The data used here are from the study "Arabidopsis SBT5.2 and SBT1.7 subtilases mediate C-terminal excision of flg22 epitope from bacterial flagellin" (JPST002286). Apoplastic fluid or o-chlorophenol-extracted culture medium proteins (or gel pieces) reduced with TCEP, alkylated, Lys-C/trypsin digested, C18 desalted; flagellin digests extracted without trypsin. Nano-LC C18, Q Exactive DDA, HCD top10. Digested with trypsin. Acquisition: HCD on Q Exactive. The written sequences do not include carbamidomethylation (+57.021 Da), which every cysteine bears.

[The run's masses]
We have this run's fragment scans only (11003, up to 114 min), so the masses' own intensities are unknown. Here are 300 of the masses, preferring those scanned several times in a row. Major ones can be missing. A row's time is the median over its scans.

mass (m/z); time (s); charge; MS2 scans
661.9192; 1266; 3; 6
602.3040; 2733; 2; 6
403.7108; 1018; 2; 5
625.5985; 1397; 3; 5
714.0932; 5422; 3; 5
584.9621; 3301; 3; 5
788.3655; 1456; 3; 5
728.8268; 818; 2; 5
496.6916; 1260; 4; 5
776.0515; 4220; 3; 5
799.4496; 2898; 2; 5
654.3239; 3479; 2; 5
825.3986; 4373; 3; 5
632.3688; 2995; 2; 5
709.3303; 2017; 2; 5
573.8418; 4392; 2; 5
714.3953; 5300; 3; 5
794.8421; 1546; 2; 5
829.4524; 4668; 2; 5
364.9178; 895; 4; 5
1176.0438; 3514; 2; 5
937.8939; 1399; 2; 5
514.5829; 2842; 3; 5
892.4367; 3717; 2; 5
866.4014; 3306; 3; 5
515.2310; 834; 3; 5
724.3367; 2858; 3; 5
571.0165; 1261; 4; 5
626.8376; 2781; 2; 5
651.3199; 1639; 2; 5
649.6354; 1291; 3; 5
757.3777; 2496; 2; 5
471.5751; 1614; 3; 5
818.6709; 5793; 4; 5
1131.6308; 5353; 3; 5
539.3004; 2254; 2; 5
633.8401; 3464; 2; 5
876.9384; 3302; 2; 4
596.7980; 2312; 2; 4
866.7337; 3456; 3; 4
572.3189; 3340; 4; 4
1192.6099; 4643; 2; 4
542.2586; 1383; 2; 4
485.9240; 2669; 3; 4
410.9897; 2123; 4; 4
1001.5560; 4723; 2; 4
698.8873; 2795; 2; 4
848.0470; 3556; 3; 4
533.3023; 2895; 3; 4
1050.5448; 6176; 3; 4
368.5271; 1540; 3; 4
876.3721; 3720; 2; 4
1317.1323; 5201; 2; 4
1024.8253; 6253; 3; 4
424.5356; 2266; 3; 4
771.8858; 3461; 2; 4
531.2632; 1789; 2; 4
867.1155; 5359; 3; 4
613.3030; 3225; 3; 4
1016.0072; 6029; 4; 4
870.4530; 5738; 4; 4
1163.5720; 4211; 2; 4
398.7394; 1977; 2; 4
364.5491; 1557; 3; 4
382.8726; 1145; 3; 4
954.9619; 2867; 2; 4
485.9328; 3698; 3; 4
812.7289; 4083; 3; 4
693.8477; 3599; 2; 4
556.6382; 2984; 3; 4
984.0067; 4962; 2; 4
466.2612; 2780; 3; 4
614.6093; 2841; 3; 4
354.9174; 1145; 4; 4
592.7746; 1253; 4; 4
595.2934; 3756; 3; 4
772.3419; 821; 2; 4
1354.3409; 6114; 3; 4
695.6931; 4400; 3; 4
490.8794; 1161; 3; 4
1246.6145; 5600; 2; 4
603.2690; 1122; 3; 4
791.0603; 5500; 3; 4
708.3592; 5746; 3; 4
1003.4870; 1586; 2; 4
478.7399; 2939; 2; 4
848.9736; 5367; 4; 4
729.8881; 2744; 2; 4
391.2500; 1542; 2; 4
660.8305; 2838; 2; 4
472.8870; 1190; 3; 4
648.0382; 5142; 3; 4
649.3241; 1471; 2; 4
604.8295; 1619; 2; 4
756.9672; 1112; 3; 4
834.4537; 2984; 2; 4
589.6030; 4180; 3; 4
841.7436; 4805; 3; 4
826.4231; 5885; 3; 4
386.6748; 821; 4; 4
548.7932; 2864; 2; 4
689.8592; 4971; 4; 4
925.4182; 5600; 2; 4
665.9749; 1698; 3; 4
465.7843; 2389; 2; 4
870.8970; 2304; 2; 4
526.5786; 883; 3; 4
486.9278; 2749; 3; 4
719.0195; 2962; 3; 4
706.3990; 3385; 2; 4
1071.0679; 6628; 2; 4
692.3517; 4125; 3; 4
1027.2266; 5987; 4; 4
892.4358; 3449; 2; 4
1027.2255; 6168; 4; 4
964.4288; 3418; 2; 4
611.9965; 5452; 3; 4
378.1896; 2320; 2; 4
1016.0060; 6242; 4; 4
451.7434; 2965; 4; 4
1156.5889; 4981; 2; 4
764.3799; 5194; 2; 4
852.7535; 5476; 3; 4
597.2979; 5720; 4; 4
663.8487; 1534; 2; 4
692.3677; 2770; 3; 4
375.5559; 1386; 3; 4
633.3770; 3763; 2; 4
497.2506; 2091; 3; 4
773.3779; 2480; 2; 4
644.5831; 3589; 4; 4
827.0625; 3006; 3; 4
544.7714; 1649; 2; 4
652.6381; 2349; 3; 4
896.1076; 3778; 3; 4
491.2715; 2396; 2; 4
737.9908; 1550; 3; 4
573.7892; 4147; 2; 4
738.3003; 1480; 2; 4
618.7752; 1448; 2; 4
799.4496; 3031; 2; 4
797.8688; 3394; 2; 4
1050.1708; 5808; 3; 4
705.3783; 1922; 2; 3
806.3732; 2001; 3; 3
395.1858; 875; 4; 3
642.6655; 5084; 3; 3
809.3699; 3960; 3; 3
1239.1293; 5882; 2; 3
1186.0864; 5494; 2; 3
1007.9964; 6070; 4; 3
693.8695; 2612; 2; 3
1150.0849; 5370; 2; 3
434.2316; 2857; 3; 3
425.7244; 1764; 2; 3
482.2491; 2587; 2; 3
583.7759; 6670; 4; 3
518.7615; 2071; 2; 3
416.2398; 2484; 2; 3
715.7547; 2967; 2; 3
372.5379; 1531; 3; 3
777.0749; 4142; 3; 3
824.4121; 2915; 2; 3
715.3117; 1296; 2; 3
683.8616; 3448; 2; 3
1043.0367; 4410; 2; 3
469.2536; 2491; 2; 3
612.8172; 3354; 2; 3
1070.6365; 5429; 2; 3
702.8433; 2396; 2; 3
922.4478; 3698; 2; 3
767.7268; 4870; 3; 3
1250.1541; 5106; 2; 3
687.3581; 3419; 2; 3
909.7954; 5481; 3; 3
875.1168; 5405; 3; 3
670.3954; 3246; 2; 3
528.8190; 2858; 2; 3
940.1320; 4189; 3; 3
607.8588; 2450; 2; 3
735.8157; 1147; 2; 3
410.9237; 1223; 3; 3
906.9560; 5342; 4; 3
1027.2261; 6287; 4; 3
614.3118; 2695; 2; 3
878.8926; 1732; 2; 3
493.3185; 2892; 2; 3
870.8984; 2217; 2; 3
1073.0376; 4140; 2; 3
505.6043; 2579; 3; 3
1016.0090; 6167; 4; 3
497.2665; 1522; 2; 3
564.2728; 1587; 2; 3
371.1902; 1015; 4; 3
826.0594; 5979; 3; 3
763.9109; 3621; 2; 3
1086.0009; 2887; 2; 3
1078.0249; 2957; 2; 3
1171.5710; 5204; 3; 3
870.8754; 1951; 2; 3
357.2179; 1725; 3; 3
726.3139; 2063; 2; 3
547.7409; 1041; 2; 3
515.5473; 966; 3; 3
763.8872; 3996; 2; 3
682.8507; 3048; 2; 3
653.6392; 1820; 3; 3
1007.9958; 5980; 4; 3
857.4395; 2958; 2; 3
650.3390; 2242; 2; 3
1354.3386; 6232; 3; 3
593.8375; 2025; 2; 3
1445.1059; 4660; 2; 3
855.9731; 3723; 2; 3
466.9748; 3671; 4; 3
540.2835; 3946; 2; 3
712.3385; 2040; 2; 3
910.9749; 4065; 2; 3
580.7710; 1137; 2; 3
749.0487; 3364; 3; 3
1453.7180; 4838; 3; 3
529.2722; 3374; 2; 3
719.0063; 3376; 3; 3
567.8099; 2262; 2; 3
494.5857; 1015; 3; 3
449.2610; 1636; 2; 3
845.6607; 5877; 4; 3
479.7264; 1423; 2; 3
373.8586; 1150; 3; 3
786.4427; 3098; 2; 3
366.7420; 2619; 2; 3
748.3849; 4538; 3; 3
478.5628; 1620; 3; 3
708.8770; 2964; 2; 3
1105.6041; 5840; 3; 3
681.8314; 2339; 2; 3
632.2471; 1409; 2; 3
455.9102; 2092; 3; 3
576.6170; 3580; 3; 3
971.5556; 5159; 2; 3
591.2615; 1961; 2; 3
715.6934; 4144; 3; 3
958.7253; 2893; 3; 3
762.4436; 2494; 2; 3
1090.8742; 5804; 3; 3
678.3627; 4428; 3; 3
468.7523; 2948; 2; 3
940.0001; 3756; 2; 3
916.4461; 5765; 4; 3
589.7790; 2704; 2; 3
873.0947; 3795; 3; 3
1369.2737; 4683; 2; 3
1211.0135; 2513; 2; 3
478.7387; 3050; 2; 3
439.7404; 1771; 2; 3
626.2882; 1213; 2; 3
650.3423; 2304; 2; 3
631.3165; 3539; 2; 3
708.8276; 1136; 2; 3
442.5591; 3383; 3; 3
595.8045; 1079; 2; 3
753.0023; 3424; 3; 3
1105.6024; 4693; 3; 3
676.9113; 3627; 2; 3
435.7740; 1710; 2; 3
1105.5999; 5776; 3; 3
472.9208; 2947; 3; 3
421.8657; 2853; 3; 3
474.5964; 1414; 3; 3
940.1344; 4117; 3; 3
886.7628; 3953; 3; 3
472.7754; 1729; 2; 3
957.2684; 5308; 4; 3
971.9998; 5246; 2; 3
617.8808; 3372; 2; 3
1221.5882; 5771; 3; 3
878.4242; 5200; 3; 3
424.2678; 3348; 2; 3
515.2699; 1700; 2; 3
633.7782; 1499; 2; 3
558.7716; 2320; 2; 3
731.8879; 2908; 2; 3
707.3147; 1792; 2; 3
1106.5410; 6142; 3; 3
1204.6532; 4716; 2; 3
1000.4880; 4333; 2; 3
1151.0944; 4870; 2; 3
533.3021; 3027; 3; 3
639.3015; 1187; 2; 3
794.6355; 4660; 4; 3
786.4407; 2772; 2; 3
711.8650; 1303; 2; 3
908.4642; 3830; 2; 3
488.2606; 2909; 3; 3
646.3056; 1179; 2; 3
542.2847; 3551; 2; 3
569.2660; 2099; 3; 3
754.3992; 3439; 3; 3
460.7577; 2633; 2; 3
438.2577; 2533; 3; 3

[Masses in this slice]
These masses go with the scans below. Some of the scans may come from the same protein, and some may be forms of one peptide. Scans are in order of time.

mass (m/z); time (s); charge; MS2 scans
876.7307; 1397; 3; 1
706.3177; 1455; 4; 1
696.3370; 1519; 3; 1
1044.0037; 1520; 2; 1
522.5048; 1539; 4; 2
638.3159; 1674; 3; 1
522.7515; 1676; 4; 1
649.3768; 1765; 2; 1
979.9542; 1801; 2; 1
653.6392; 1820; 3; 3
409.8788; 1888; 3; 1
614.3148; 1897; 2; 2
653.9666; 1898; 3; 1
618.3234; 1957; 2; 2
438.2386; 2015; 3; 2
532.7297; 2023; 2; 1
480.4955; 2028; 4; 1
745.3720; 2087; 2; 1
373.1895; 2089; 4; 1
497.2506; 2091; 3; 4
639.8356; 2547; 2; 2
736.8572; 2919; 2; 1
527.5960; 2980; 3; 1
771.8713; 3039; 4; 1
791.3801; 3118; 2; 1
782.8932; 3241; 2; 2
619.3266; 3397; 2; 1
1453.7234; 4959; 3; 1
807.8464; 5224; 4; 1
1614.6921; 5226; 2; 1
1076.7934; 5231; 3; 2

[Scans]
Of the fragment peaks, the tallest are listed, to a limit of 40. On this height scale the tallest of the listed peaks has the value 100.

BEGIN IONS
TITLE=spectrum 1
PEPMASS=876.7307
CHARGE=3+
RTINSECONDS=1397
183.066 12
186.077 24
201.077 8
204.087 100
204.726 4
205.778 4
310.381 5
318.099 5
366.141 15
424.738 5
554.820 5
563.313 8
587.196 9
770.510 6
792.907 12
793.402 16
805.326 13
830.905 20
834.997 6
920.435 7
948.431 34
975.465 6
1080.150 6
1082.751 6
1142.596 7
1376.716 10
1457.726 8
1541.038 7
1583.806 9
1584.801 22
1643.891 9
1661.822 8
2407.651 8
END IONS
Ranked matches: unidentified

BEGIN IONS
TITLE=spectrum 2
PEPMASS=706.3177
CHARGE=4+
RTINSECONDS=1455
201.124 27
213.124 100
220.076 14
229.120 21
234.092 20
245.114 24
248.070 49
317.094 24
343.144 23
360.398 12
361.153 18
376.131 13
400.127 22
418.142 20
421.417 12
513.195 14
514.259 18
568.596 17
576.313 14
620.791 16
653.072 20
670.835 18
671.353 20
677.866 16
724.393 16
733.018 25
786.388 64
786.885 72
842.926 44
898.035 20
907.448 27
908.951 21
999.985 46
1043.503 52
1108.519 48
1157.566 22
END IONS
Ranked matches:
#1 SCCTVESGQELCAANKPVCPNRER, fairly confident
From: GDSL esterase/lipase At2g19060 (At2g19060, O64469, Arabidopsis thaliana)
Interpreted peaks: y5 (671.353) | y8²⁺ (514.259) | y13²⁺ (786.388) | y14²⁺ (842.926) | y15²⁺ (907.448) | y17²⁺ (999.985) | y18²⁺ (1043.503) | y20²⁺ (1157.566) | b2 (248.070) | a2 (220.076) | CTV-H2O internal (343.144) | CTV internal (361.153) | y13²⁺ iso1 (786.885)

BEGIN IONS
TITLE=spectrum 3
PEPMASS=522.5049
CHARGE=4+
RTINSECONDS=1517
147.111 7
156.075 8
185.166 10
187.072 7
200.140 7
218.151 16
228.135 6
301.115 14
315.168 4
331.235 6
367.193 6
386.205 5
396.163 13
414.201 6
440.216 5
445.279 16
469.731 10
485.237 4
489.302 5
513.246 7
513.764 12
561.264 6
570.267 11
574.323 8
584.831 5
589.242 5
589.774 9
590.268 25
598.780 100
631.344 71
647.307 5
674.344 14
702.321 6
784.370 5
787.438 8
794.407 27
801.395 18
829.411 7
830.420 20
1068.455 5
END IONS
Ranked matches:
#1 KADCNLVHSNGPYGENLAK, confident
From: Pathogenesis-related protein 1 (At1g50060, Q9LPM7, Arabidopsis thaliana)
Interpreted peaks: y1 (147.111) | y2 (218.151) | y3 (331.235) | y4 (445.279) | y5 (574.323) | y6 (631.344) | y7 (794.407) | b2 (200.140) | b3 (315.168) | b5 (589.242) | b6 (702.321) | b7 (801.395) | b8²⁺ (469.731) | b9²⁺ (513.246) | b10²⁺ (570.267) | b11²⁺ (598.780) | b12²⁺ (647.307) | b7-NH3 (784.370) | b10-H2O²⁺ (561.264) | b11-H2O²⁺ (589.774) | b11-NH3²⁺ (590.268) | AD internal (187.072) | NL internal (228.135) | GEN internal (301.115) | HSNG internal (396.163) | GENL internal (414.201)

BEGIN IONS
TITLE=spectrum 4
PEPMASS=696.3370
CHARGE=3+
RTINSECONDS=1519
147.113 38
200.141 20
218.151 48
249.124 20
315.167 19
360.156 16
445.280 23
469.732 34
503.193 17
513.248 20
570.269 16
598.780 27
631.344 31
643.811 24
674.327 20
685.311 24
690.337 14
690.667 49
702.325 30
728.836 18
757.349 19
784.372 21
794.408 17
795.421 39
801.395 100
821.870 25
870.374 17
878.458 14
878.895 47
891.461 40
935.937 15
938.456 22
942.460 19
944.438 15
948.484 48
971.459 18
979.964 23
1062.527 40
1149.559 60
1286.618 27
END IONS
The same neutral mass as scan 3, at another charge and at about the same time. Recurring here: that scan's b9²⁺, b10²⁺, b11²⁺, y1, y2, y4, y6 and y7.
Ranked matches:
#1 KADCNLVHSNGPYGENLAK, confident
From: Pathogenesis-related protein 1 (At1g50060, Q9LPM7, Arabidopsis thaliana)
Interpreted peaks: y1 (147.113) | y2 (218.151) | y4 (445.280) | y6 (631.344) | y7 (794.408) | y8 (891.461) | y9 (948.484) | y10 (1062.527) | y11 (1149.559) | y12 (1286.618) | y12²⁺ (643.811) | y17²⁺ (944.438) | y18²⁺ (979.964) | b2 (200.141) | b3 (315.167) | b6 (702.325) | b7 (801.395) | b8 (938.456) | b8²⁺ (469.732) | b9²⁺ (513.248) | b10²⁺ (570.269) | b11²⁺ (598.780) | b13²⁺ (728.836) | b14²⁺ (757.349) | b15²⁺ (821.870) | b16²⁺ (878.895) | b7-NH3 (784.372) | b16-NH3²⁺ (870.374) | a6 (674.327) | p-H2O³⁺ (690.337) | p-NH3³⁺ (690.667) | DCNL internal (503.193)

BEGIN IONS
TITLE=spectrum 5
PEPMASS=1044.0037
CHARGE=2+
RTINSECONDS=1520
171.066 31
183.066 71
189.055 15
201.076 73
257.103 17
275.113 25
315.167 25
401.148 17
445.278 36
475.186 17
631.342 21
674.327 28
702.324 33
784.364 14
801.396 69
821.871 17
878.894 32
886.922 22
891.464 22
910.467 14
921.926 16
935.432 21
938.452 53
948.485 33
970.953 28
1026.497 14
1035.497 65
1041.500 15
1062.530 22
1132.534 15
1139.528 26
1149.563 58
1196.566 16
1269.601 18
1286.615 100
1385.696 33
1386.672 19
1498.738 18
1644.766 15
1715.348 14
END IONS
Same neutral mass as scan 3, in a different charge state and at about the same time. Shared peaks include scan 3's b3, b6, b7, y4 and y6.
Ranked matches:
#1 KADCNLVHSNGPYGENLAK, confident
From: Pathogenesis-related protein 1 (At1g50060, Q9LPM7, Arabidopsis thaliana)
Interpreted peaks: y4 (445.278) | y6 (631.342) | y8 (891.464) | y9 (948.485) | y10 (1062.530) | y11 (1149.563) | y12 (1286.615) | y13 (1385.696) | y16²⁺ (886.922) | b3 (315.167) | b6 (702.324) | b7 (801.396) | b8 (938.452) | b10 (1139.528) | b11 (1196.566) | b15²⁺ (821.871) | b16²⁺ (878.894) | b17²⁺ (935.432) | b18²⁺ (970.953) | y11-NH3 (1132.534) | y12-NH3 (1269.601) | b7-NH3 (784.364) | a6 (674.327) | p-NH3²⁺ (1035.497)

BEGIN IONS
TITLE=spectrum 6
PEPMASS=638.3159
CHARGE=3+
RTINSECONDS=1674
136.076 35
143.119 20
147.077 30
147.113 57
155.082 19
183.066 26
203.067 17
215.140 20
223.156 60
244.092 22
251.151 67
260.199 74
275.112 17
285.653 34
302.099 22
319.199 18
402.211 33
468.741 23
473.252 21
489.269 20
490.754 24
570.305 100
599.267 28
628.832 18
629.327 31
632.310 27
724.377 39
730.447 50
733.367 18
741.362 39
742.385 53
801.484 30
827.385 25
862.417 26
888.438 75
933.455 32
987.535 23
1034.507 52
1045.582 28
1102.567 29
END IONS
Ranked matches:
#1 HLNLTYHTAETQEDIK, confident
From: Probable bifunctional methylthioribulose-1-phosphate dehydratase/enolase-phosphatase E1 (At5g53850, Q9FN41, Arabidopsis thaliana)
Interpreted peaks: y1 (147.113) | y2 (260.199) | y6 (733.367) | y7 (862.417) | y8 (933.455) | y9 (1034.507) | y15²⁺ (888.438) | b2 (251.151) | b6 (742.385) | b8²⁺ (490.754) | b14²⁺ (827.385) | b6-H2O (724.377) | a2 (223.156) | p-H2O³⁺ (632.310) | LT internal (215.140) | imm. Y (136.076)

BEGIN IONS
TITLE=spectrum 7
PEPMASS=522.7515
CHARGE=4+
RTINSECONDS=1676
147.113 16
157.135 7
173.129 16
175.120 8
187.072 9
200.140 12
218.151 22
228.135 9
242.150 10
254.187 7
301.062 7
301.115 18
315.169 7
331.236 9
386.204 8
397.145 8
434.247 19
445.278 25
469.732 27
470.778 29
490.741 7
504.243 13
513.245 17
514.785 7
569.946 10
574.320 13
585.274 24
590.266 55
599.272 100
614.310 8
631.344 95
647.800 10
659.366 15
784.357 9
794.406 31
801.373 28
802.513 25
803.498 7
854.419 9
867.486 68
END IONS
Relative to scan 5, the neutral mass is about 0.98 Da heavier. Shared peaks include scan 5's b3, y4 and y6.
Ranked matches:
#1 KADCNLVHSN[Deamidated]GPYGENLAK, fairly confident
From: Pathogenesis-related protein 1 (At1g50060, Q9LPM7, Arabidopsis thaliana)
Interpreted peaks: y1 (147.113) | y2 (218.151) | y3 (331.236) | y4 (445.278) | y5 (574.320) | y6 (631.344) | y7 (794.406) | b2 (200.140) | b3 (315.169) | b8²⁺ (469.732) | b9²⁺ (513.245) | b11²⁺ (599.272) | b12²⁺ (647.800) | b9-H2O²⁺ (504.243) | b11-H2O²⁺ (590.266) | AD internal (187.072) | NL internal (228.135) | GEN internal (301.115)

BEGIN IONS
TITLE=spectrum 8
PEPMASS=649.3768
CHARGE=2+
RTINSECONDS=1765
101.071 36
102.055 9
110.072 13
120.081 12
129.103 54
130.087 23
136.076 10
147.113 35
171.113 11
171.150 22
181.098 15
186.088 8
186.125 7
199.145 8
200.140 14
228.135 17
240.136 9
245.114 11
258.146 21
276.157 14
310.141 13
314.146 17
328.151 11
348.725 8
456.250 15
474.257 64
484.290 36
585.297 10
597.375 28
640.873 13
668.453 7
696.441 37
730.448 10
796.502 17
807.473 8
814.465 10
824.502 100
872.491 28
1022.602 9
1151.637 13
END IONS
Ranked matches:
#1 RVLDIVQPTEK, confident
From: Small ribosomal subunit protein uS10 (rpsJ, Q889X2, Pseudomonas syringae)
Interpreted peaks: y1 (147.113) | y2 (276.157) | y4 (474.257) | y7 (814.465) | b4 (484.290) | b5 (597.375) | b6 (696.441) | b6²⁺ (348.725) | b7 (824.502) | b9 (1022.602) | b10 (1151.637) | y1-H2O (129.103) | y1-NH3 (130.087) | y2-H2O (258.146) | y4-H2O (456.250) | b7-NH3 (807.473) | a7 (796.502) | VQ-CO internal (200.140) | VQ internal (228.135) | PTE-H2O internal (310.141) | PTE internal (328.151) | imm. Q (101.071) | imm. E (102.055)

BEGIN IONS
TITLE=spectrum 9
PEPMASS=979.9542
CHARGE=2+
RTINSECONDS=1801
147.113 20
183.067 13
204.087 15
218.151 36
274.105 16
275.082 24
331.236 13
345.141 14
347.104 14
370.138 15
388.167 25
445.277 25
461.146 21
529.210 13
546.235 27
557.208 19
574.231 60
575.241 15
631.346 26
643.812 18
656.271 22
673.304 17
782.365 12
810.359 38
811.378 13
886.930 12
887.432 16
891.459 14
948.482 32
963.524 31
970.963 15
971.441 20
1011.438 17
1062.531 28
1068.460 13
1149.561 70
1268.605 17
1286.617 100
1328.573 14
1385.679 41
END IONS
Against scan 4, this peptide measures about 128.10 Da lighter. The peaks in common include scan 4's y4, y6, y8, y9, y10, y11, y12 and y12²⁺. Moved by the same mass: scan 4's b6 to 574.231 (b5 here), b7 to 673.304 (b6 here), b8 to 810.359 (b7 here).
Ranked matches:
#1 ADCNLVHSNGPYGENLAK, confident
From: Pathogenesis-related protein 1 (At1g50060, Q9LPM7, Arabidopsis thaliana)
Interpreted peaks: y1 (147.113) | y2 (218.151) | y3 (331.236) | y4 (445.277) | y6 (631.346) | y8 (891.459) | y9 (948.482) | y10 (1062.531) | y11 (1149.561) | y12 (1286.617) | y12²⁺ (643.812) | y13 (1385.679) | y16²⁺ (886.930) | b3 (347.104) | b4 (461.146) | b5 (574.231) | b6 (673.304) | b7 (810.359) | b9 (1011.438) | b10 (1068.460) | b12 (1328.573) | y12-H2O (1268.605) | b5-NH3 (557.208) | b6-NH3 (656.271) | a5 (546.235) | a7 (782.365) | p-H2O²⁺ (970.963) | p-NH3²⁺ (971.441) | CN internal (275.082) | CNL internal (388.167) | y16²⁺ iso1 (887.432)

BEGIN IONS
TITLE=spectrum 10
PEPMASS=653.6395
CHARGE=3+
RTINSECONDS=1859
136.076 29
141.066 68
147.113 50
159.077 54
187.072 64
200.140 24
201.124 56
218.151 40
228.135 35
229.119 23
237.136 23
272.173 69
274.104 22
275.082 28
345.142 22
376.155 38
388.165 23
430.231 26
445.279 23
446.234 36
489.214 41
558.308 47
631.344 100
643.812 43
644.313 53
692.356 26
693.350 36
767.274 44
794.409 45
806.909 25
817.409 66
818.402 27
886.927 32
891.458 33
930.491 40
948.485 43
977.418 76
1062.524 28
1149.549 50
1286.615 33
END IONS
Same neutral mass as scan 9, in a different charge state. Recurring here: that scan's y6, y8, y9, y10, y11, y12, y12²⁺ and y16²⁺.
Ranked matches:
#1 ADCNLVHSNGPYGENLAK, confident
From: Pathogenesis-related protein 1 (At1g50060, Q9LPM7, Arabidopsis thaliana)
Interpreted peaks: y1 (147.113) | y2 (218.151) | y4 (445.279) | y6 (631.344) | y7 (794.409) | y8 (891.458) | y8²⁺ (446.234) | y9 (948.485) | y10 (1062.524) | y11 (1149.549) | y12 (1286.615) | y12²⁺ (643.812) | y13²⁺ (693.350) | y15²⁺ (806.909) | y16²⁺ (886.927) | b2 (187.072) | y2-H2O (200.140) | y2-NH3 (201.124) | a2 (159.077) | NL internal (228.135) | VH internal (237.136) | CN internal (275.082) | CNL internal (388.165) | imm. Y (136.076) | y12²⁺ iso1 (644.313)

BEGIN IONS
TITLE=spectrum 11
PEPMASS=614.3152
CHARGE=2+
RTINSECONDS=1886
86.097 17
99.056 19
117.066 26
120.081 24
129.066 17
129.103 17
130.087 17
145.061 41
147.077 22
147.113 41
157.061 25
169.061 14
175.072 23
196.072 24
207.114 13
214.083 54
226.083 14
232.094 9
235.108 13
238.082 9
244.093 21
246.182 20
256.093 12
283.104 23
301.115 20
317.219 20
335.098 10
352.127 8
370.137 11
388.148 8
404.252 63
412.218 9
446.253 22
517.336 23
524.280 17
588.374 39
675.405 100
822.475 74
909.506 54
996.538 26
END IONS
Ranked matches:
#1 GSSSSFSAISAVK, confident
From: Pathogenesis-related protein 1 (At1g50060, Q9LPM7, Arabidopsis thaliana)
Interpreted peaks: y1 (147.113) | y2 (246.182) | y3 (317.219) | y4 (404.252) | y5 (517.336) | y6 (588.374) | y7 (675.405) | y8 (822.475) | y9 (909.506) | y10 (996.538) | b2 (145.061) | b3 (232.094) | y1-H2O (129.103) | y1-NH3 (130.087) | y9-H2O²⁺ (446.253) | b3-H2O (214.083) | b4-H2O (301.115) | b5-H2O (388.148) | a2 (117.066) | SS-CO internal (147.077) | SS-H2O internal (157.061) | SS internal (175.072) | SF-CO internal (207.114) | SF internal (235.108) | imm. L/I (86.097) | imm. F (120.081)

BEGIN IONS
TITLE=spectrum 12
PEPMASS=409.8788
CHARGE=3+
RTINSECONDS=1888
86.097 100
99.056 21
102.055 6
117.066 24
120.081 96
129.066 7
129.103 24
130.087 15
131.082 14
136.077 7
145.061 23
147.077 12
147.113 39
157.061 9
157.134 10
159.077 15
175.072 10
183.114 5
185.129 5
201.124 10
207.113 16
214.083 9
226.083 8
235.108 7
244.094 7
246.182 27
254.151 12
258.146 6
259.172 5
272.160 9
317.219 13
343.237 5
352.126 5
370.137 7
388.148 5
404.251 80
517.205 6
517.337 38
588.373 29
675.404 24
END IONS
Same neutral mass as scan 11, at another charge and at about the same time. The peaks in common include scan 11's b2, y1, y2, y3, y4, y5, y6 and y7.
Ranked matches:
#1 GSSSSFSAISAVK, confident
From: Pathogenesis-related protein 1 (At1g50060, Q9LPM7, Arabidopsis thaliana)
Interpreted peaks: y1 (147.113) | y2 (246.182) | y3 (317.219) | y4 (404.251) | y5 (517.337) | y5²⁺ (259.172) | y6 (588.373) | y7 (675.404) | b2 (145.061) | y1-H2O (129.103) | y1-NH3 (130.087) | b3-H2O (214.083) | b5-H2O (388.148) | a2 (117.066) | SA-CO internal (131.082) | SS-CO internal (147.077) | SS-H2O internal (157.061) | AI-CO internal (157.134) | SA internal (159.077) | SS internal (175.072) | IS-H2O internal (183.114) | AI internal (185.129) | IS internal (201.124) | SF-CO internal (207.113) | SF internal (235.108) | SAI-H2O internal (254.151) | SAV internal (258.146) | SAI internal (272.160) | imm. L/I (86.097) | imm. F (120.081)

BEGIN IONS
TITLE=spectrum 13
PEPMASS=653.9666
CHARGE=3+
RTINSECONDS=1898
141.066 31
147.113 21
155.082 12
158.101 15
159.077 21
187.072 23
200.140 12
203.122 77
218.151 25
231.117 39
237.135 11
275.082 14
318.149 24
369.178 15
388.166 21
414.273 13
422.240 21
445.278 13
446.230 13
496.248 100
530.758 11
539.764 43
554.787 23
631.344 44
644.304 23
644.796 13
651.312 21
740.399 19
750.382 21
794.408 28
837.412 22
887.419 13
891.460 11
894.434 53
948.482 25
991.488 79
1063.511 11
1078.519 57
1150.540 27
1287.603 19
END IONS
Compared with scan 10, the neutral mass is about 0.98 Da heavier. Recurring here: scan 10's y1, y2, y4, y6, y7, y8, y8²⁺ and y9. Shifted by that mass, divided by the ion's charge: scan 10's y10 to 1063.511, y11 to 1150.540, y12 to 1287.603, y12²⁺ to 644.304, y16²⁺ to 887.419.
Ranked matches:
#1 ADCNLVHSN[Deamidated]GPYGENLAK, confident
From: Pathogenesis-related protein 1 (At1g50060, Q9LPM7, Arabidopsis thaliana)
Interpreted peaks: y1 (147.113) | y2 (218.151) | y4 (445.278) | y6 (631.344) | y7 (794.408) | y8 (891.460) | y8²⁺ (446.230) | y9 (948.482) | y10 (1063.511) | y11 (1150.540) | y12 (1287.603) | y12²⁺ (644.304) | y14²⁺ (750.382) | y16²⁺ (887.419) | b2 (187.072) | y2-H2O (200.140) | a2 (159.077) | GPY internal (318.149) | CNL internal (388.166)

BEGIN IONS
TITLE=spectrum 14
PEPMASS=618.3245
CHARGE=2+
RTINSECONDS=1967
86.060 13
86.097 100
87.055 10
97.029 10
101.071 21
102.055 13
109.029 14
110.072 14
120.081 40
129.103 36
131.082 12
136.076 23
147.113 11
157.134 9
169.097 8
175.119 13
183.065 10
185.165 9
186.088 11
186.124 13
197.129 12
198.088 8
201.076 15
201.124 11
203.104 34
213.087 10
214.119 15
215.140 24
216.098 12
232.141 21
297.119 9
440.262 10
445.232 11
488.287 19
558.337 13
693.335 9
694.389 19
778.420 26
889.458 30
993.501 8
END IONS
Ranked matches:
#1 ELSQGYNIVGR, confident
From: Alpha/beta-Hydrolases superfamily protein (MQL5.20, F4JX42, Arabidopsis thaliana)
Interpreted peaks: y1 (175.119) | y2 (232.141) | y5 (558.337) | y7 (778.420) | y8-NH3 (889.458) | y8-NH3²⁺ (445.232) | a1 (102.055) | a2 (215.140) | imm. L/I (86.097) | imm. N (87.055) | imm. Q (101.071) | imm. Y (136.076)

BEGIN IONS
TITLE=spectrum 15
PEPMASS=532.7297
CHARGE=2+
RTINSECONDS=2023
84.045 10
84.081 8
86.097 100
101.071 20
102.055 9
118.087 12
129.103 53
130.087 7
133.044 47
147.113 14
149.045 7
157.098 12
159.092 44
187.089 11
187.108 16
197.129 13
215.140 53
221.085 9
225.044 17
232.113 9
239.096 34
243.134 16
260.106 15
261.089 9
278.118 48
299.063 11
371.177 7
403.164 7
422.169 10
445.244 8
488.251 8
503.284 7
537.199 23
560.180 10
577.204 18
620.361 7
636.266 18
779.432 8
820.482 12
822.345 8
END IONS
Ranked matches:
#1 STCNNPLCV, fairly confident
From: Peroxidase 60 (PER60, Q9FMR0, Arabidopsis thaliana)
Interpreted peaks: y1 (118.087) | y2 (278.118) | y4 (488.251) | b5 (577.204) | y2-H2O (260.106) | b5-NH3 (560.180) | PLC internal (371.177) | imm. L/I (86.097) | imm. C(cam) (133.044)
Likely co-fragmented peptide: ELWVDCDK, charge 2, m/z 532.74; its peaks: y1 (147.113) | b2 (243.134) | y3 (422.169) | y4 (537.199) | y5 (636.266) | y6 (822.345)

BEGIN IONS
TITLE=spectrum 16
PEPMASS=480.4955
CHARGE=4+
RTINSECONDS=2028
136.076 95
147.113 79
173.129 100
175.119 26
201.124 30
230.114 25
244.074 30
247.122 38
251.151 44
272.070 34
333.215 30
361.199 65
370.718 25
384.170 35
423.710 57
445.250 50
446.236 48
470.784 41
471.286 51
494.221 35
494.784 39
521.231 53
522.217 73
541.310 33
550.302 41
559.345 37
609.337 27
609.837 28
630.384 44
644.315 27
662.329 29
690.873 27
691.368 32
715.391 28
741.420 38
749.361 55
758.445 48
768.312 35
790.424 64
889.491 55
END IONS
Ranked matches:
#1 QCLHYTQVVWRDSVK, confident
From: Pathogenesis-related protein 1 (At1g50060, Q9LPM7, Arabidopsis thaliana)
Interpreted peaks: y1 (147.113) | y3 (333.215) | y6 (790.424) | y7 (889.491) | y7²⁺ (445.250) | y8²⁺ (494.784) | y10²⁺ (609.337) | y11²⁺ (690.873) | y9-NH3²⁺ (550.302) | b2-NH3 (272.070) | b3-H2O (384.170) | b4-H2O (521.231) | b4-NH3 (522.217) | TQ internal (230.114) | LH internal (251.151) | imm. Y (136.076) | y10²⁺ iso1 (609.837)

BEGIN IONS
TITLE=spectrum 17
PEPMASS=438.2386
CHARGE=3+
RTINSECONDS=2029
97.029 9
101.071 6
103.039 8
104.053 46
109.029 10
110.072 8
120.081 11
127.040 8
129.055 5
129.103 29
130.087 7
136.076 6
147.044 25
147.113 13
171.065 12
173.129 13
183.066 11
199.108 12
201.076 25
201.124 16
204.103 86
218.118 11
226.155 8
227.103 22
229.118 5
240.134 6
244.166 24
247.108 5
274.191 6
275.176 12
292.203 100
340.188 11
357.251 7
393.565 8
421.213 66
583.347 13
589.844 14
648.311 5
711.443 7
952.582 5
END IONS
Ranked matches: no peptide assigned

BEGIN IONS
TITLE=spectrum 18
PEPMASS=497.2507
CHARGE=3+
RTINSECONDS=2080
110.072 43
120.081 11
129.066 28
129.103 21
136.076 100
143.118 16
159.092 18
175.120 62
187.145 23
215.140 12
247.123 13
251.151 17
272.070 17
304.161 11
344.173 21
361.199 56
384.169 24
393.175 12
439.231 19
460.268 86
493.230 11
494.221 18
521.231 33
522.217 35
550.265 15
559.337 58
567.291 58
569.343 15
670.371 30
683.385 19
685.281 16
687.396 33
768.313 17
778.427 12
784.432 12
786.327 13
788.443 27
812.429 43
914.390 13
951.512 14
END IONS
Ranked matches:
#1 QCLHYTQVVWR, confident
From: Pathogenesis-related protein 1 (At1g50060, Q9LPM7, Arabidopsis thaliana)
Interpreted peaks: y1 (175.120) | y2 (361.199) | y3 (460.268) | y4 (559.337) | y5 (687.396) | y6 (788.443) | y7 (951.512) | y2-NH3 (344.173) | y5-NH3 (670.371) | b2-NH3 (272.070) | b3-H2O (384.169) | b4-H2O (521.231) | b4-NH3 (522.217) | b5-NH3 (685.281) | b6-NH3 (786.327) | b6-H2O²⁺ (393.175) | b7-NH3 (914.390) | LH internal (251.151) | imm. H (110.072) | imm. Y (136.076) | imm. W (159.092)

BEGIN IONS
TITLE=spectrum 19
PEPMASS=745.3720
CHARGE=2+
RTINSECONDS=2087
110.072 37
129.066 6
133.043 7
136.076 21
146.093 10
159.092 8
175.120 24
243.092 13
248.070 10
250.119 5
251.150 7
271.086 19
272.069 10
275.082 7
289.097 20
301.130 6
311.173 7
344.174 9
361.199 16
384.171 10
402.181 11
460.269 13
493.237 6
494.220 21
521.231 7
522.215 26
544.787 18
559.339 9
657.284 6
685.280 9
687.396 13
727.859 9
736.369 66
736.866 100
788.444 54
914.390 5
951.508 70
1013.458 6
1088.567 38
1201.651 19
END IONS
Same neutral mass as scan 18, at another charge and at about the same time. Recurring here: that scan's y1, y2, y3, y4, y5, y6 and y7.
Ranked matches:
#1 QCLHYTQVVWR, confident
From: Pathogenesis-related protein 1 (At1g50060, Q9LPM7, Arabidopsis thaliana)
Interpreted peaks: y1 (175.120) | y2 (361.199) | y3 (460.269) | y4 (559.339) | y5 (687.396) | y6 (788.444) | y7 (951.508) | y8 (1088.567) | y8²⁺ (544.787) | y9 (1201.651) | b2 (289.097) | b3 (402.181) | y2-NH3 (344.174) | b2-H2O (271.086) | b2-NH3 (272.069) | b3-H2O (384.171) | b4-H2O (521.231) | b4-NH3 (522.215) | b5-NH3 (685.280) | b7-NH3 (914.390) | b8-NH3 (1013.458) | p-H2O²⁺ (736.369) | p-NH3²⁺ (736.866) | LH internal (251.150) | HY internal (301.130) | imm. H (110.072) | imm. C(cam) (133.043) | imm. Y (136.076) | imm. W (159.092)

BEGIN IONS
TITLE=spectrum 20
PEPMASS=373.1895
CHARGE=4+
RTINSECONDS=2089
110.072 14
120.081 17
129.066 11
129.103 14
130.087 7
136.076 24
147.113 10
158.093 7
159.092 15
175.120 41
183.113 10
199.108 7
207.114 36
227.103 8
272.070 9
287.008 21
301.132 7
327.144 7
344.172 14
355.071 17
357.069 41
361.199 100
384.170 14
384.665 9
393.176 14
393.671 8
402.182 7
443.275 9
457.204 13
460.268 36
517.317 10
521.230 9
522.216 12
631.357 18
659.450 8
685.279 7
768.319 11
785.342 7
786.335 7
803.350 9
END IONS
Same neutral mass as scan 19, in a different charge state and at about the same time. The peaks in common include scan 19's b3, y1, y2 and y3.
Ranked matches:
#1 QCLHYTQVVWR, confident
From: Pathogenesis-related protein 1 (At1g50060, Q9LPM7, Arabidopsis thaliana)
Interpreted peaks: y1 (175.120) | y2 (361.199) | y3 (460.268) | b3 (402.182) | b6 (803.350) | y1-NH3 (158.093) | y2-NH3 (344.172) | b2-NH3 (272.070) | b3-H2O (384.170) | b4-H2O (521.230) | b4-NH3 (522.216) | b5-NH3 (685.279) | b6-H2O (785.342) | b6-H2O²⁺ (393.176) | b6-NH3²⁺ (393.671) | b7-H2O²⁺ (457.204) | HY internal (301.132) | imm. H (110.072) | imm. Y (136.076) | imm. W (159.092)

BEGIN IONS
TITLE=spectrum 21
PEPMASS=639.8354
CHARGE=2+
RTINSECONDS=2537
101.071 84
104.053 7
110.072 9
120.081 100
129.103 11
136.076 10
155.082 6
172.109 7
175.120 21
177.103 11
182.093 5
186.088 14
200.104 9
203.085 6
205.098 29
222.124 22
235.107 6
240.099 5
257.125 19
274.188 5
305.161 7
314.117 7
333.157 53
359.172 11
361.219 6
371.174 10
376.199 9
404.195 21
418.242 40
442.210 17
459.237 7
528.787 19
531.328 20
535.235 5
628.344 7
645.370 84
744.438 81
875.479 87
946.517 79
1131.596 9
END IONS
Ranked matches:
#1 FGQAMVNLGSVR, confident
From: Peroxidase 60 (PER60, Q9FMR0, Arabidopsis thaliana)
Interpreted peaks: y1 (175.120) | y2 (274.188) | y3 (361.219) | y4 (418.242) | y5 (531.328) | y6 (645.370) | y7 (744.438) | y8 (875.479) | y9 (946.517) | y11 (1131.596) | b2 (205.098) | b3 (333.157) | b4 (404.195) | b5 (535.235) | y6-NH3 (628.344) | y10-H2O²⁺ (528.787) | a2 (177.103) | a3 (305.161) | a4 (376.199) | QA-CO internal (172.109) | GQ internal (186.088) | QA internal (200.104) | AM internal (203.085) | GQA internal (257.125) | imm. Q (101.071) | imm. M (104.053) | imm. F (120.081)

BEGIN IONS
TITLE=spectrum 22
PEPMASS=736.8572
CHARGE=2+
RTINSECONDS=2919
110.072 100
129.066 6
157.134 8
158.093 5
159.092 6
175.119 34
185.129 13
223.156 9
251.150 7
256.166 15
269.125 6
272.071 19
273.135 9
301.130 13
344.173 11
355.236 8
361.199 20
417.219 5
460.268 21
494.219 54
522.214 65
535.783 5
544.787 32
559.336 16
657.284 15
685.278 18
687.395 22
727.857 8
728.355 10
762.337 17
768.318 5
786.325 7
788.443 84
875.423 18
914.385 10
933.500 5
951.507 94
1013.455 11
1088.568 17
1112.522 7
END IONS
Compared with scan 20, the neutral mass is about 17.03 Da lighter. Shared peaks include scan 20's y1, y2 and y3. Moved by the same mass: that scan's b6 to 786.325.
Ranked matches:
#1 [Gln->pyro-Glu]-QCLHYTQVVWR, confident
From: Pathogenesis-related protein 1 (At1g50060, Q9LPM7, Arabidopsis thaliana)
Interpreted peaks: y1 (175.119) | y2 (361.199) | y3 (460.268) | y4 (559.336) | y5 (687.395) | y6 (788.443) | y7 (951.507) | y8 (1088.568) | y8²⁺ (544.787) | b2 (272.071) | b4 (522.214) | b5 (685.278) | b6 (786.325) | b7 (914.385) | b8 (1013.455) | b9 (1112.522) | y1-NH3 (158.093) | y2-NH3 (344.173) | y7-H2O (933.500) | y8-H2O²⁺ (535.783) | b6-H2O (768.318) | a4 (494.219) | a5 (657.284) | p-H2O²⁺ (727.857) | LH-CO internal (223.156) | LH internal (251.150) | HY-CO internal (273.135) | HY internal (301.130) | imm. H (110.072) | imm. W (159.092) | p-H2O²⁺ iso1 (728.355)

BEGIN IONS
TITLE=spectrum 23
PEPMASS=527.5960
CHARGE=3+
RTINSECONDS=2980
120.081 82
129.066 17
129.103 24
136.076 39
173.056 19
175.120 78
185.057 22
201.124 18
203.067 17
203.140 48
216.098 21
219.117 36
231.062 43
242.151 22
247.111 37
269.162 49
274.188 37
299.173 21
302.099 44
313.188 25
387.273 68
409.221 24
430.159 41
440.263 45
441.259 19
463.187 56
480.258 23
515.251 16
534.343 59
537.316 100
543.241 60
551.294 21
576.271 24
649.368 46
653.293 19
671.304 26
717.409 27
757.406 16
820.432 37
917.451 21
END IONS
Ranked matches:
#1 M[Oxidation]VTDIANGNDFLVR, confident
From: Peroxidase 60 (PER60, Q9FMR0, Arabidopsis thaliana)
Interpreted peaks: y1 (175.120) | y2 (274.188) | y3 (387.273) | y4 (534.343) | y5 (649.368) | y7 (820.432) | b2 (247.111) | b4 (463.187) | b5 (576.271) | y8-NH3 (917.451) | y10-NH3²⁺ (551.294) | a2 (219.117) | VT internal (201.124) | IAN internal (299.173) | imm. F (120.081)

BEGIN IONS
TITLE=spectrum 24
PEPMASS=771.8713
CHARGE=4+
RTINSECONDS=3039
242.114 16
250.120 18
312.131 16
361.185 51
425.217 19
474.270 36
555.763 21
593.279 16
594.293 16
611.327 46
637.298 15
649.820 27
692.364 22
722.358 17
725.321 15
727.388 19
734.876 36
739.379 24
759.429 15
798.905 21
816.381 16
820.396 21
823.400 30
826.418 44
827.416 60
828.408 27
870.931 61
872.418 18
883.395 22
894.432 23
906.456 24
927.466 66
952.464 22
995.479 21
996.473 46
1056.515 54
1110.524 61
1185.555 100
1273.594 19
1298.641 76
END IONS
Ranked matches:
#1 ASTEQAHTGINYASGGAGLLEETSQHLGER, confident
From: GDSL esterase/lipase At2g19060 (At2g19060, O64469, Arabidopsis thaliana)
Interpreted peaks: y3 (361.185) | y4 (474.270) | y5 (611.327) | y6 (739.379) | y7 (826.418) | y8 (927.466) | y9 (1056.515) | y10 (1185.555) | y10²⁺ (593.279) | y11 (1298.641) | y11²⁺ (649.820) | y13²⁺ (734.876) | y15²⁺ (798.905) | y16²⁺ (827.416) | y17²⁺ (870.931) | y18²⁺ (906.456) | b7 (725.321) | b9 (883.395) | b10 (996.473) | b11 (1110.524) | b11²⁺ (555.763) | b12 (1273.594) | b12²⁺ (637.298) | y5-NH3 (594.293) | y6-NH3 (722.358) | b3-H2O (242.114)

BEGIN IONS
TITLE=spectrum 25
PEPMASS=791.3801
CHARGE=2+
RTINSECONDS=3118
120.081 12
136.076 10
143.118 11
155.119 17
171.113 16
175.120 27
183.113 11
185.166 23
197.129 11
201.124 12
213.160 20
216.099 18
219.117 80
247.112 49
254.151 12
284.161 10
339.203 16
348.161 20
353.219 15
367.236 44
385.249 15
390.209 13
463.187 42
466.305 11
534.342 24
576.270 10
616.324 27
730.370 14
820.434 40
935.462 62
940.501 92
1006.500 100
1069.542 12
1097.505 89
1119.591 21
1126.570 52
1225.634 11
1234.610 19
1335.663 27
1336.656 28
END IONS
Relative to scan 23, this peptide measures about 0.98 Da heavier. The peaks in common include scan 23's b2, b4, b5, y1, y4 and y7.
Ranked matches:
#1 M[Oxidation]VTDIAN[Deamidated]GNDFLVR, confident
From: Peroxidase 60 (PER60, Q9FMR0, Arabidopsis thaliana)
Interpreted peaks: y1 (175.120) | y4 (534.342) | y7 (820.434) | y8 (935.462) | y9 (1006.500) | y10 (1119.591) | y11 (1234.610) | y12 (1335.663) | b2 (247.112) | b3 (348.161) | b4 (463.187) | b5 (576.270) | b2-CH4SO (183.113) | b3-CH4SO (284.161) | a2 (219.117) | LV-CO internal (185.166) | VT internal (201.124) | LV internal (213.160) | imm. F (120.081) | y12 iso1 (1336.656)

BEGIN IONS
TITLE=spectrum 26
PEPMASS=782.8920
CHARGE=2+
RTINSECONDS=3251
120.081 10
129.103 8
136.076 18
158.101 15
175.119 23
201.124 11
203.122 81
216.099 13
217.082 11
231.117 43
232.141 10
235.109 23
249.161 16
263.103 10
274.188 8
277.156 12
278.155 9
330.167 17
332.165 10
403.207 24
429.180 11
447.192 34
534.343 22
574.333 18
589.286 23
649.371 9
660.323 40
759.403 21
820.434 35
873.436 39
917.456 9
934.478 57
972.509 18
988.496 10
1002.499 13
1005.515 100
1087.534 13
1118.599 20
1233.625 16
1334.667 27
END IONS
Relative to scan 23, this peptide measures about 16.00 Da lighter. The peaks in common include that scan's y1, y2, y4, y5 and y7. Moved by the same mass: that scan's b2 to 231.117, b4 to 447.192.
Ranked matches:
#1 MVTDIANGNDFLVR, confident
From: Peroxidase 60 (PER60, Q9FMR0, Arabidopsis thaliana)
Interpreted peaks: y1 (175.119) | y2 (274.188) | y4 (534.343) | y5 (649.371) | y7 (820.434) | y8 (934.478) | y9 (1005.515) | y10 (1118.599) | y11 (1233.625) | y12 (1334.667) | b2 (231.117) | b3 (332.165) | b4 (447.192) | y8-NH3 (917.456) | y9-NH3 (988.496) | b4-H2O (429.180) | a2 (203.122) | VT internal (201.124) | TD internal (217.082) | DF-CO internal (235.109) | DF internal (263.103) | TDI internal (330.167) | imm. F (120.081)

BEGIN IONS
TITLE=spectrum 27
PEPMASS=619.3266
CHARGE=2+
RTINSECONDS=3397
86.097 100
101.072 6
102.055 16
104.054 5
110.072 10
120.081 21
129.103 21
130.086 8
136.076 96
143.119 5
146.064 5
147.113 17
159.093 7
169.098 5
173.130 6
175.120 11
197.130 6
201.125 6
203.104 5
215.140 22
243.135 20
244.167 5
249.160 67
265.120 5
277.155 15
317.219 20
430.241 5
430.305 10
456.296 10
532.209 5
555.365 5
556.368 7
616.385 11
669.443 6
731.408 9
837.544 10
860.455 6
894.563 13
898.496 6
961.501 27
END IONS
Ranked matches:
#1 LYTEDWIGLK, confident
From: Alpha/beta-Hydrolases superfamily protein (MQL5.20, F4JX42, Arabidopsis thaliana)
Interpreted peaks: y1 (147.113) | y3 (317.219) | y4 (430.305) | y5 (616.385) | y6 (731.408) | y7 (860.455) | y8 (961.501) | b2 (277.155) | y1-H2O (129.103) | y1-NH3 (130.086) | a2 (249.160) | YT internal (265.120) | TEDW internal (532.209) | imm. L/I (86.097) | imm. E (102.055) | imm. Y (136.076) | imm. W (159.093)

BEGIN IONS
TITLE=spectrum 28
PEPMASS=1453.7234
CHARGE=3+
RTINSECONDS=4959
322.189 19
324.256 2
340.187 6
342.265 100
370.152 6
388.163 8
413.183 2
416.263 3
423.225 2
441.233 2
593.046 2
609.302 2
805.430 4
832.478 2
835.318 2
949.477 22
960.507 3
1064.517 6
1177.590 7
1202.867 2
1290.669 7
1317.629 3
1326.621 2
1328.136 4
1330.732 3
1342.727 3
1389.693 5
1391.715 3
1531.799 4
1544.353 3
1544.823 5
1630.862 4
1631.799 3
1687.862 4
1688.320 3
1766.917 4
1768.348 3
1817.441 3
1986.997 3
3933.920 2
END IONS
Ranked matches: no peptide assigned

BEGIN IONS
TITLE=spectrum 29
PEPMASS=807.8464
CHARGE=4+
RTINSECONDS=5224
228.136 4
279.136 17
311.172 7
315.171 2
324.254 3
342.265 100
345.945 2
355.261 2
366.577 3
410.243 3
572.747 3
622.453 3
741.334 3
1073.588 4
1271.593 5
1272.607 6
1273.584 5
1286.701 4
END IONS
Ranked matches:
#1 VQCTNTWWFVSCNYNSPGNWVGEYPY, tentative
From: Pathogenesis-related protein 1 (At1g50060, Q9LPM7, Arabidopsis thaliana), if the peptide is right
Interpreted peaks: y2 (279.136) | b2 (228.136)

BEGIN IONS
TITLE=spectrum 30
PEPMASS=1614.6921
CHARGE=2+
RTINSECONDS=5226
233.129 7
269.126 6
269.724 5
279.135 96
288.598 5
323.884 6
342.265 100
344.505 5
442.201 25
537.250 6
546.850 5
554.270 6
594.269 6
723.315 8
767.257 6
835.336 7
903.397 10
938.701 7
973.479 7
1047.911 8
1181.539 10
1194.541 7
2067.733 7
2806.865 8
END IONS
Ranked matches:
#1 VQCTNTWWFVSCNYNSPGNWVGEYPY, tentative
From: Pathogenesis-related protein 1 (At1g50060, Q9LPM7, Arabidopsis thaliana), if the peptide is right
Interpreted peaks: y2 (279.135) | y3 (442.201) | y10 (1181.539) | PGN internal (269.126) | PGNWV internal (554.270)

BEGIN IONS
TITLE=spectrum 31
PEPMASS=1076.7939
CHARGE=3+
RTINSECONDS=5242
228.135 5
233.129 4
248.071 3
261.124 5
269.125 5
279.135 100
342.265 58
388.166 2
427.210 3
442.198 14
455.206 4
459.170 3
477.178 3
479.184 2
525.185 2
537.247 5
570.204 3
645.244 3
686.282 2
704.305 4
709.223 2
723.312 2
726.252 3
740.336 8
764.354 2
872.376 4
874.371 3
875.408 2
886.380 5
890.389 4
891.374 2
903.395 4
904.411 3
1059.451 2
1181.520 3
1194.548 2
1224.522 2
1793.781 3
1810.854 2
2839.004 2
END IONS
Ranked matches:
#1 VQCTNTWWFVSCNYNSPGNWVGEYPY, fairly confident
From: Pathogenesis-related protein 1 (At1g50060, Q9LPM7, Arabidopsis thaliana)
Interpreted peaks: y2 (279.135) | y3 (442.198) | y10 (1181.520) | b2 (228.135) | b3 (388.166) | b6 (704.305) | b7 (890.389) | y2-H2O (261.124) | b7-H2O (872.376) | SC internal (248.071) | PGN internal (269.125) | PGNW internal (455.206) | CTNT internal (477.178)

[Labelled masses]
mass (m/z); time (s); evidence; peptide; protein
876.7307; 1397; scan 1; no label; -
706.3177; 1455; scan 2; SCCTVESGQELCAANKPVCPNRER; At2g19060
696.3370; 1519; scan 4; KADCNLVHSNGPYGENLAK; Pathogenesis-related protein 1 (Q9LPM7)
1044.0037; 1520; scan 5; KADCNLVHSNGPYGENLAK; Pathogenesis-related protein 1 (Q9LPM7)
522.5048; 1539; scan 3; KADCNLVHSNGPYGENLAK; Pathogenesis-related protein 1 (Q9LPM7)
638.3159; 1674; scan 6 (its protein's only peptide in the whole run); HLNLTYHTAETQEDIK; At5g53850 (rests on one peptide)
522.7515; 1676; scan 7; KADCNLVHSN[Deamidated]GPYGENLAK; Pathogenesis-related protein 1 (Q9LPM7)
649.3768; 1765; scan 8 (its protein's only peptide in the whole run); RVLDIVQPTEK; rpsJ (rests on one peptide)
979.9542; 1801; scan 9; ADCNLVHSNGPYGENLAK; Pathogenesis-related protein 1 (Q9LPM7)
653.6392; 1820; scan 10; ADCNLVHSNGPYGENLAK; Pathogenesis-related protein 1 (Q9LPM7)
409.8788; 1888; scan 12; GSSSSFSAISAVK; Pathogenesis-related protein 1 (Q9LPM7)
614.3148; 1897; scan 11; GSSSSFSAISAVK; Pathogenesis-related protein 1 (Q9LPM7)
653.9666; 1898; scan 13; ADCNLVHSN[Deamidated]GPYGENLAK; Pathogenesis-related protein 1 (Q9LPM7)
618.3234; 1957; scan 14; ELSQGYNIVGR; MQL5.20
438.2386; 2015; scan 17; no label; -
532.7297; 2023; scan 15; STCNNPLCV; PER60
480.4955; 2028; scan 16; QCLHYTQVVWRDSVK; Pathogenesis-related protein 1 (Q9LPM7)
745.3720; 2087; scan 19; QCLHYTQVVWR; Pathogenesis-related protein 1 (Q9LPM7)
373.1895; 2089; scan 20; QCLHYTQVVWR; Pathogenesis-related protein 1 (Q9LPM7)
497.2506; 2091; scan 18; QCLHYTQVVWR; Pathogenesis-related protein 1 (Q9LPM7)
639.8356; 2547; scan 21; FGQAMVNLGSVR; PER60
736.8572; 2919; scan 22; [Gln->pyro-Glu]-QCLHYTQVVWR; Pathogenesis-related protein 1 (Q9LPM7)
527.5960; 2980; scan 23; M[Oxidation]VTDIANGNDFLVR; PER60
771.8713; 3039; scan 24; ASTEQAHTGINYASGGAGLLEETSQHLGER; At2g19060
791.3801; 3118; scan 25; M[Oxidation]VTDIAN[Deamidated]GNDFLVR; PER60
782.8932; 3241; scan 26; MVTDIANGNDFLVR; PER60
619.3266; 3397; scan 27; LYTEDWIGLK; MQL5.20
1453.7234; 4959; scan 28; no label; -
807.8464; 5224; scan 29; VQCTNTWWFVSCNYNSPGNWVGEYPY (uncertain); Pathogenesis-related protein 1 (Q9LPM7), if the peptide is right
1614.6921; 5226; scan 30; VQCTNTWWFVSCNYNSPGNWVGEYPY (uncertain); Pathogenesis-related protein 1 (Q9LPM7), if the peptide is right
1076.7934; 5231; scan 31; VQCTNTWWFVSCNYNSPGNWVGEYPY; Pathogenesis-related protein 1 (Q9LPM7)

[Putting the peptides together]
- Scans 2 and 24: 2 peptides of GDSL esterase/lipase At2g19060 (At2g19060, O64469, Arabidopsis thaliana). These scans cover residues 96-125 and 289-312 of its 349 residues.
- Scans 3, 4, 5, 7, 9, 10, 11, 12, 13, 16, 18, 19, 20, 22 and 31: 6 peptides of Pathogenesis-related protein 1 (At1g50060, Q9LPM7, Arabidopsis thaliana). These scans cover residues 64-95, 116-130 and 136-161 of its 161 residues. Scans 29 and 30 may belong here too.
- Scans 14 and 27: 2 peptides of Alpha/beta-Hydrolases superfamily protein (MQL5.20, F4JX42, Arabidopsis thaliana). These scans cover residues 91-101 and 255-264 of its 317 residues.
- Scans 15, 21, 23, 25 and 26: 3 peptides of Peroxidase 60 (PER60, Q9FMR0, Arabidopsis thaliana). These scans cover residues 282-307 and 323-331 of its 331 residues.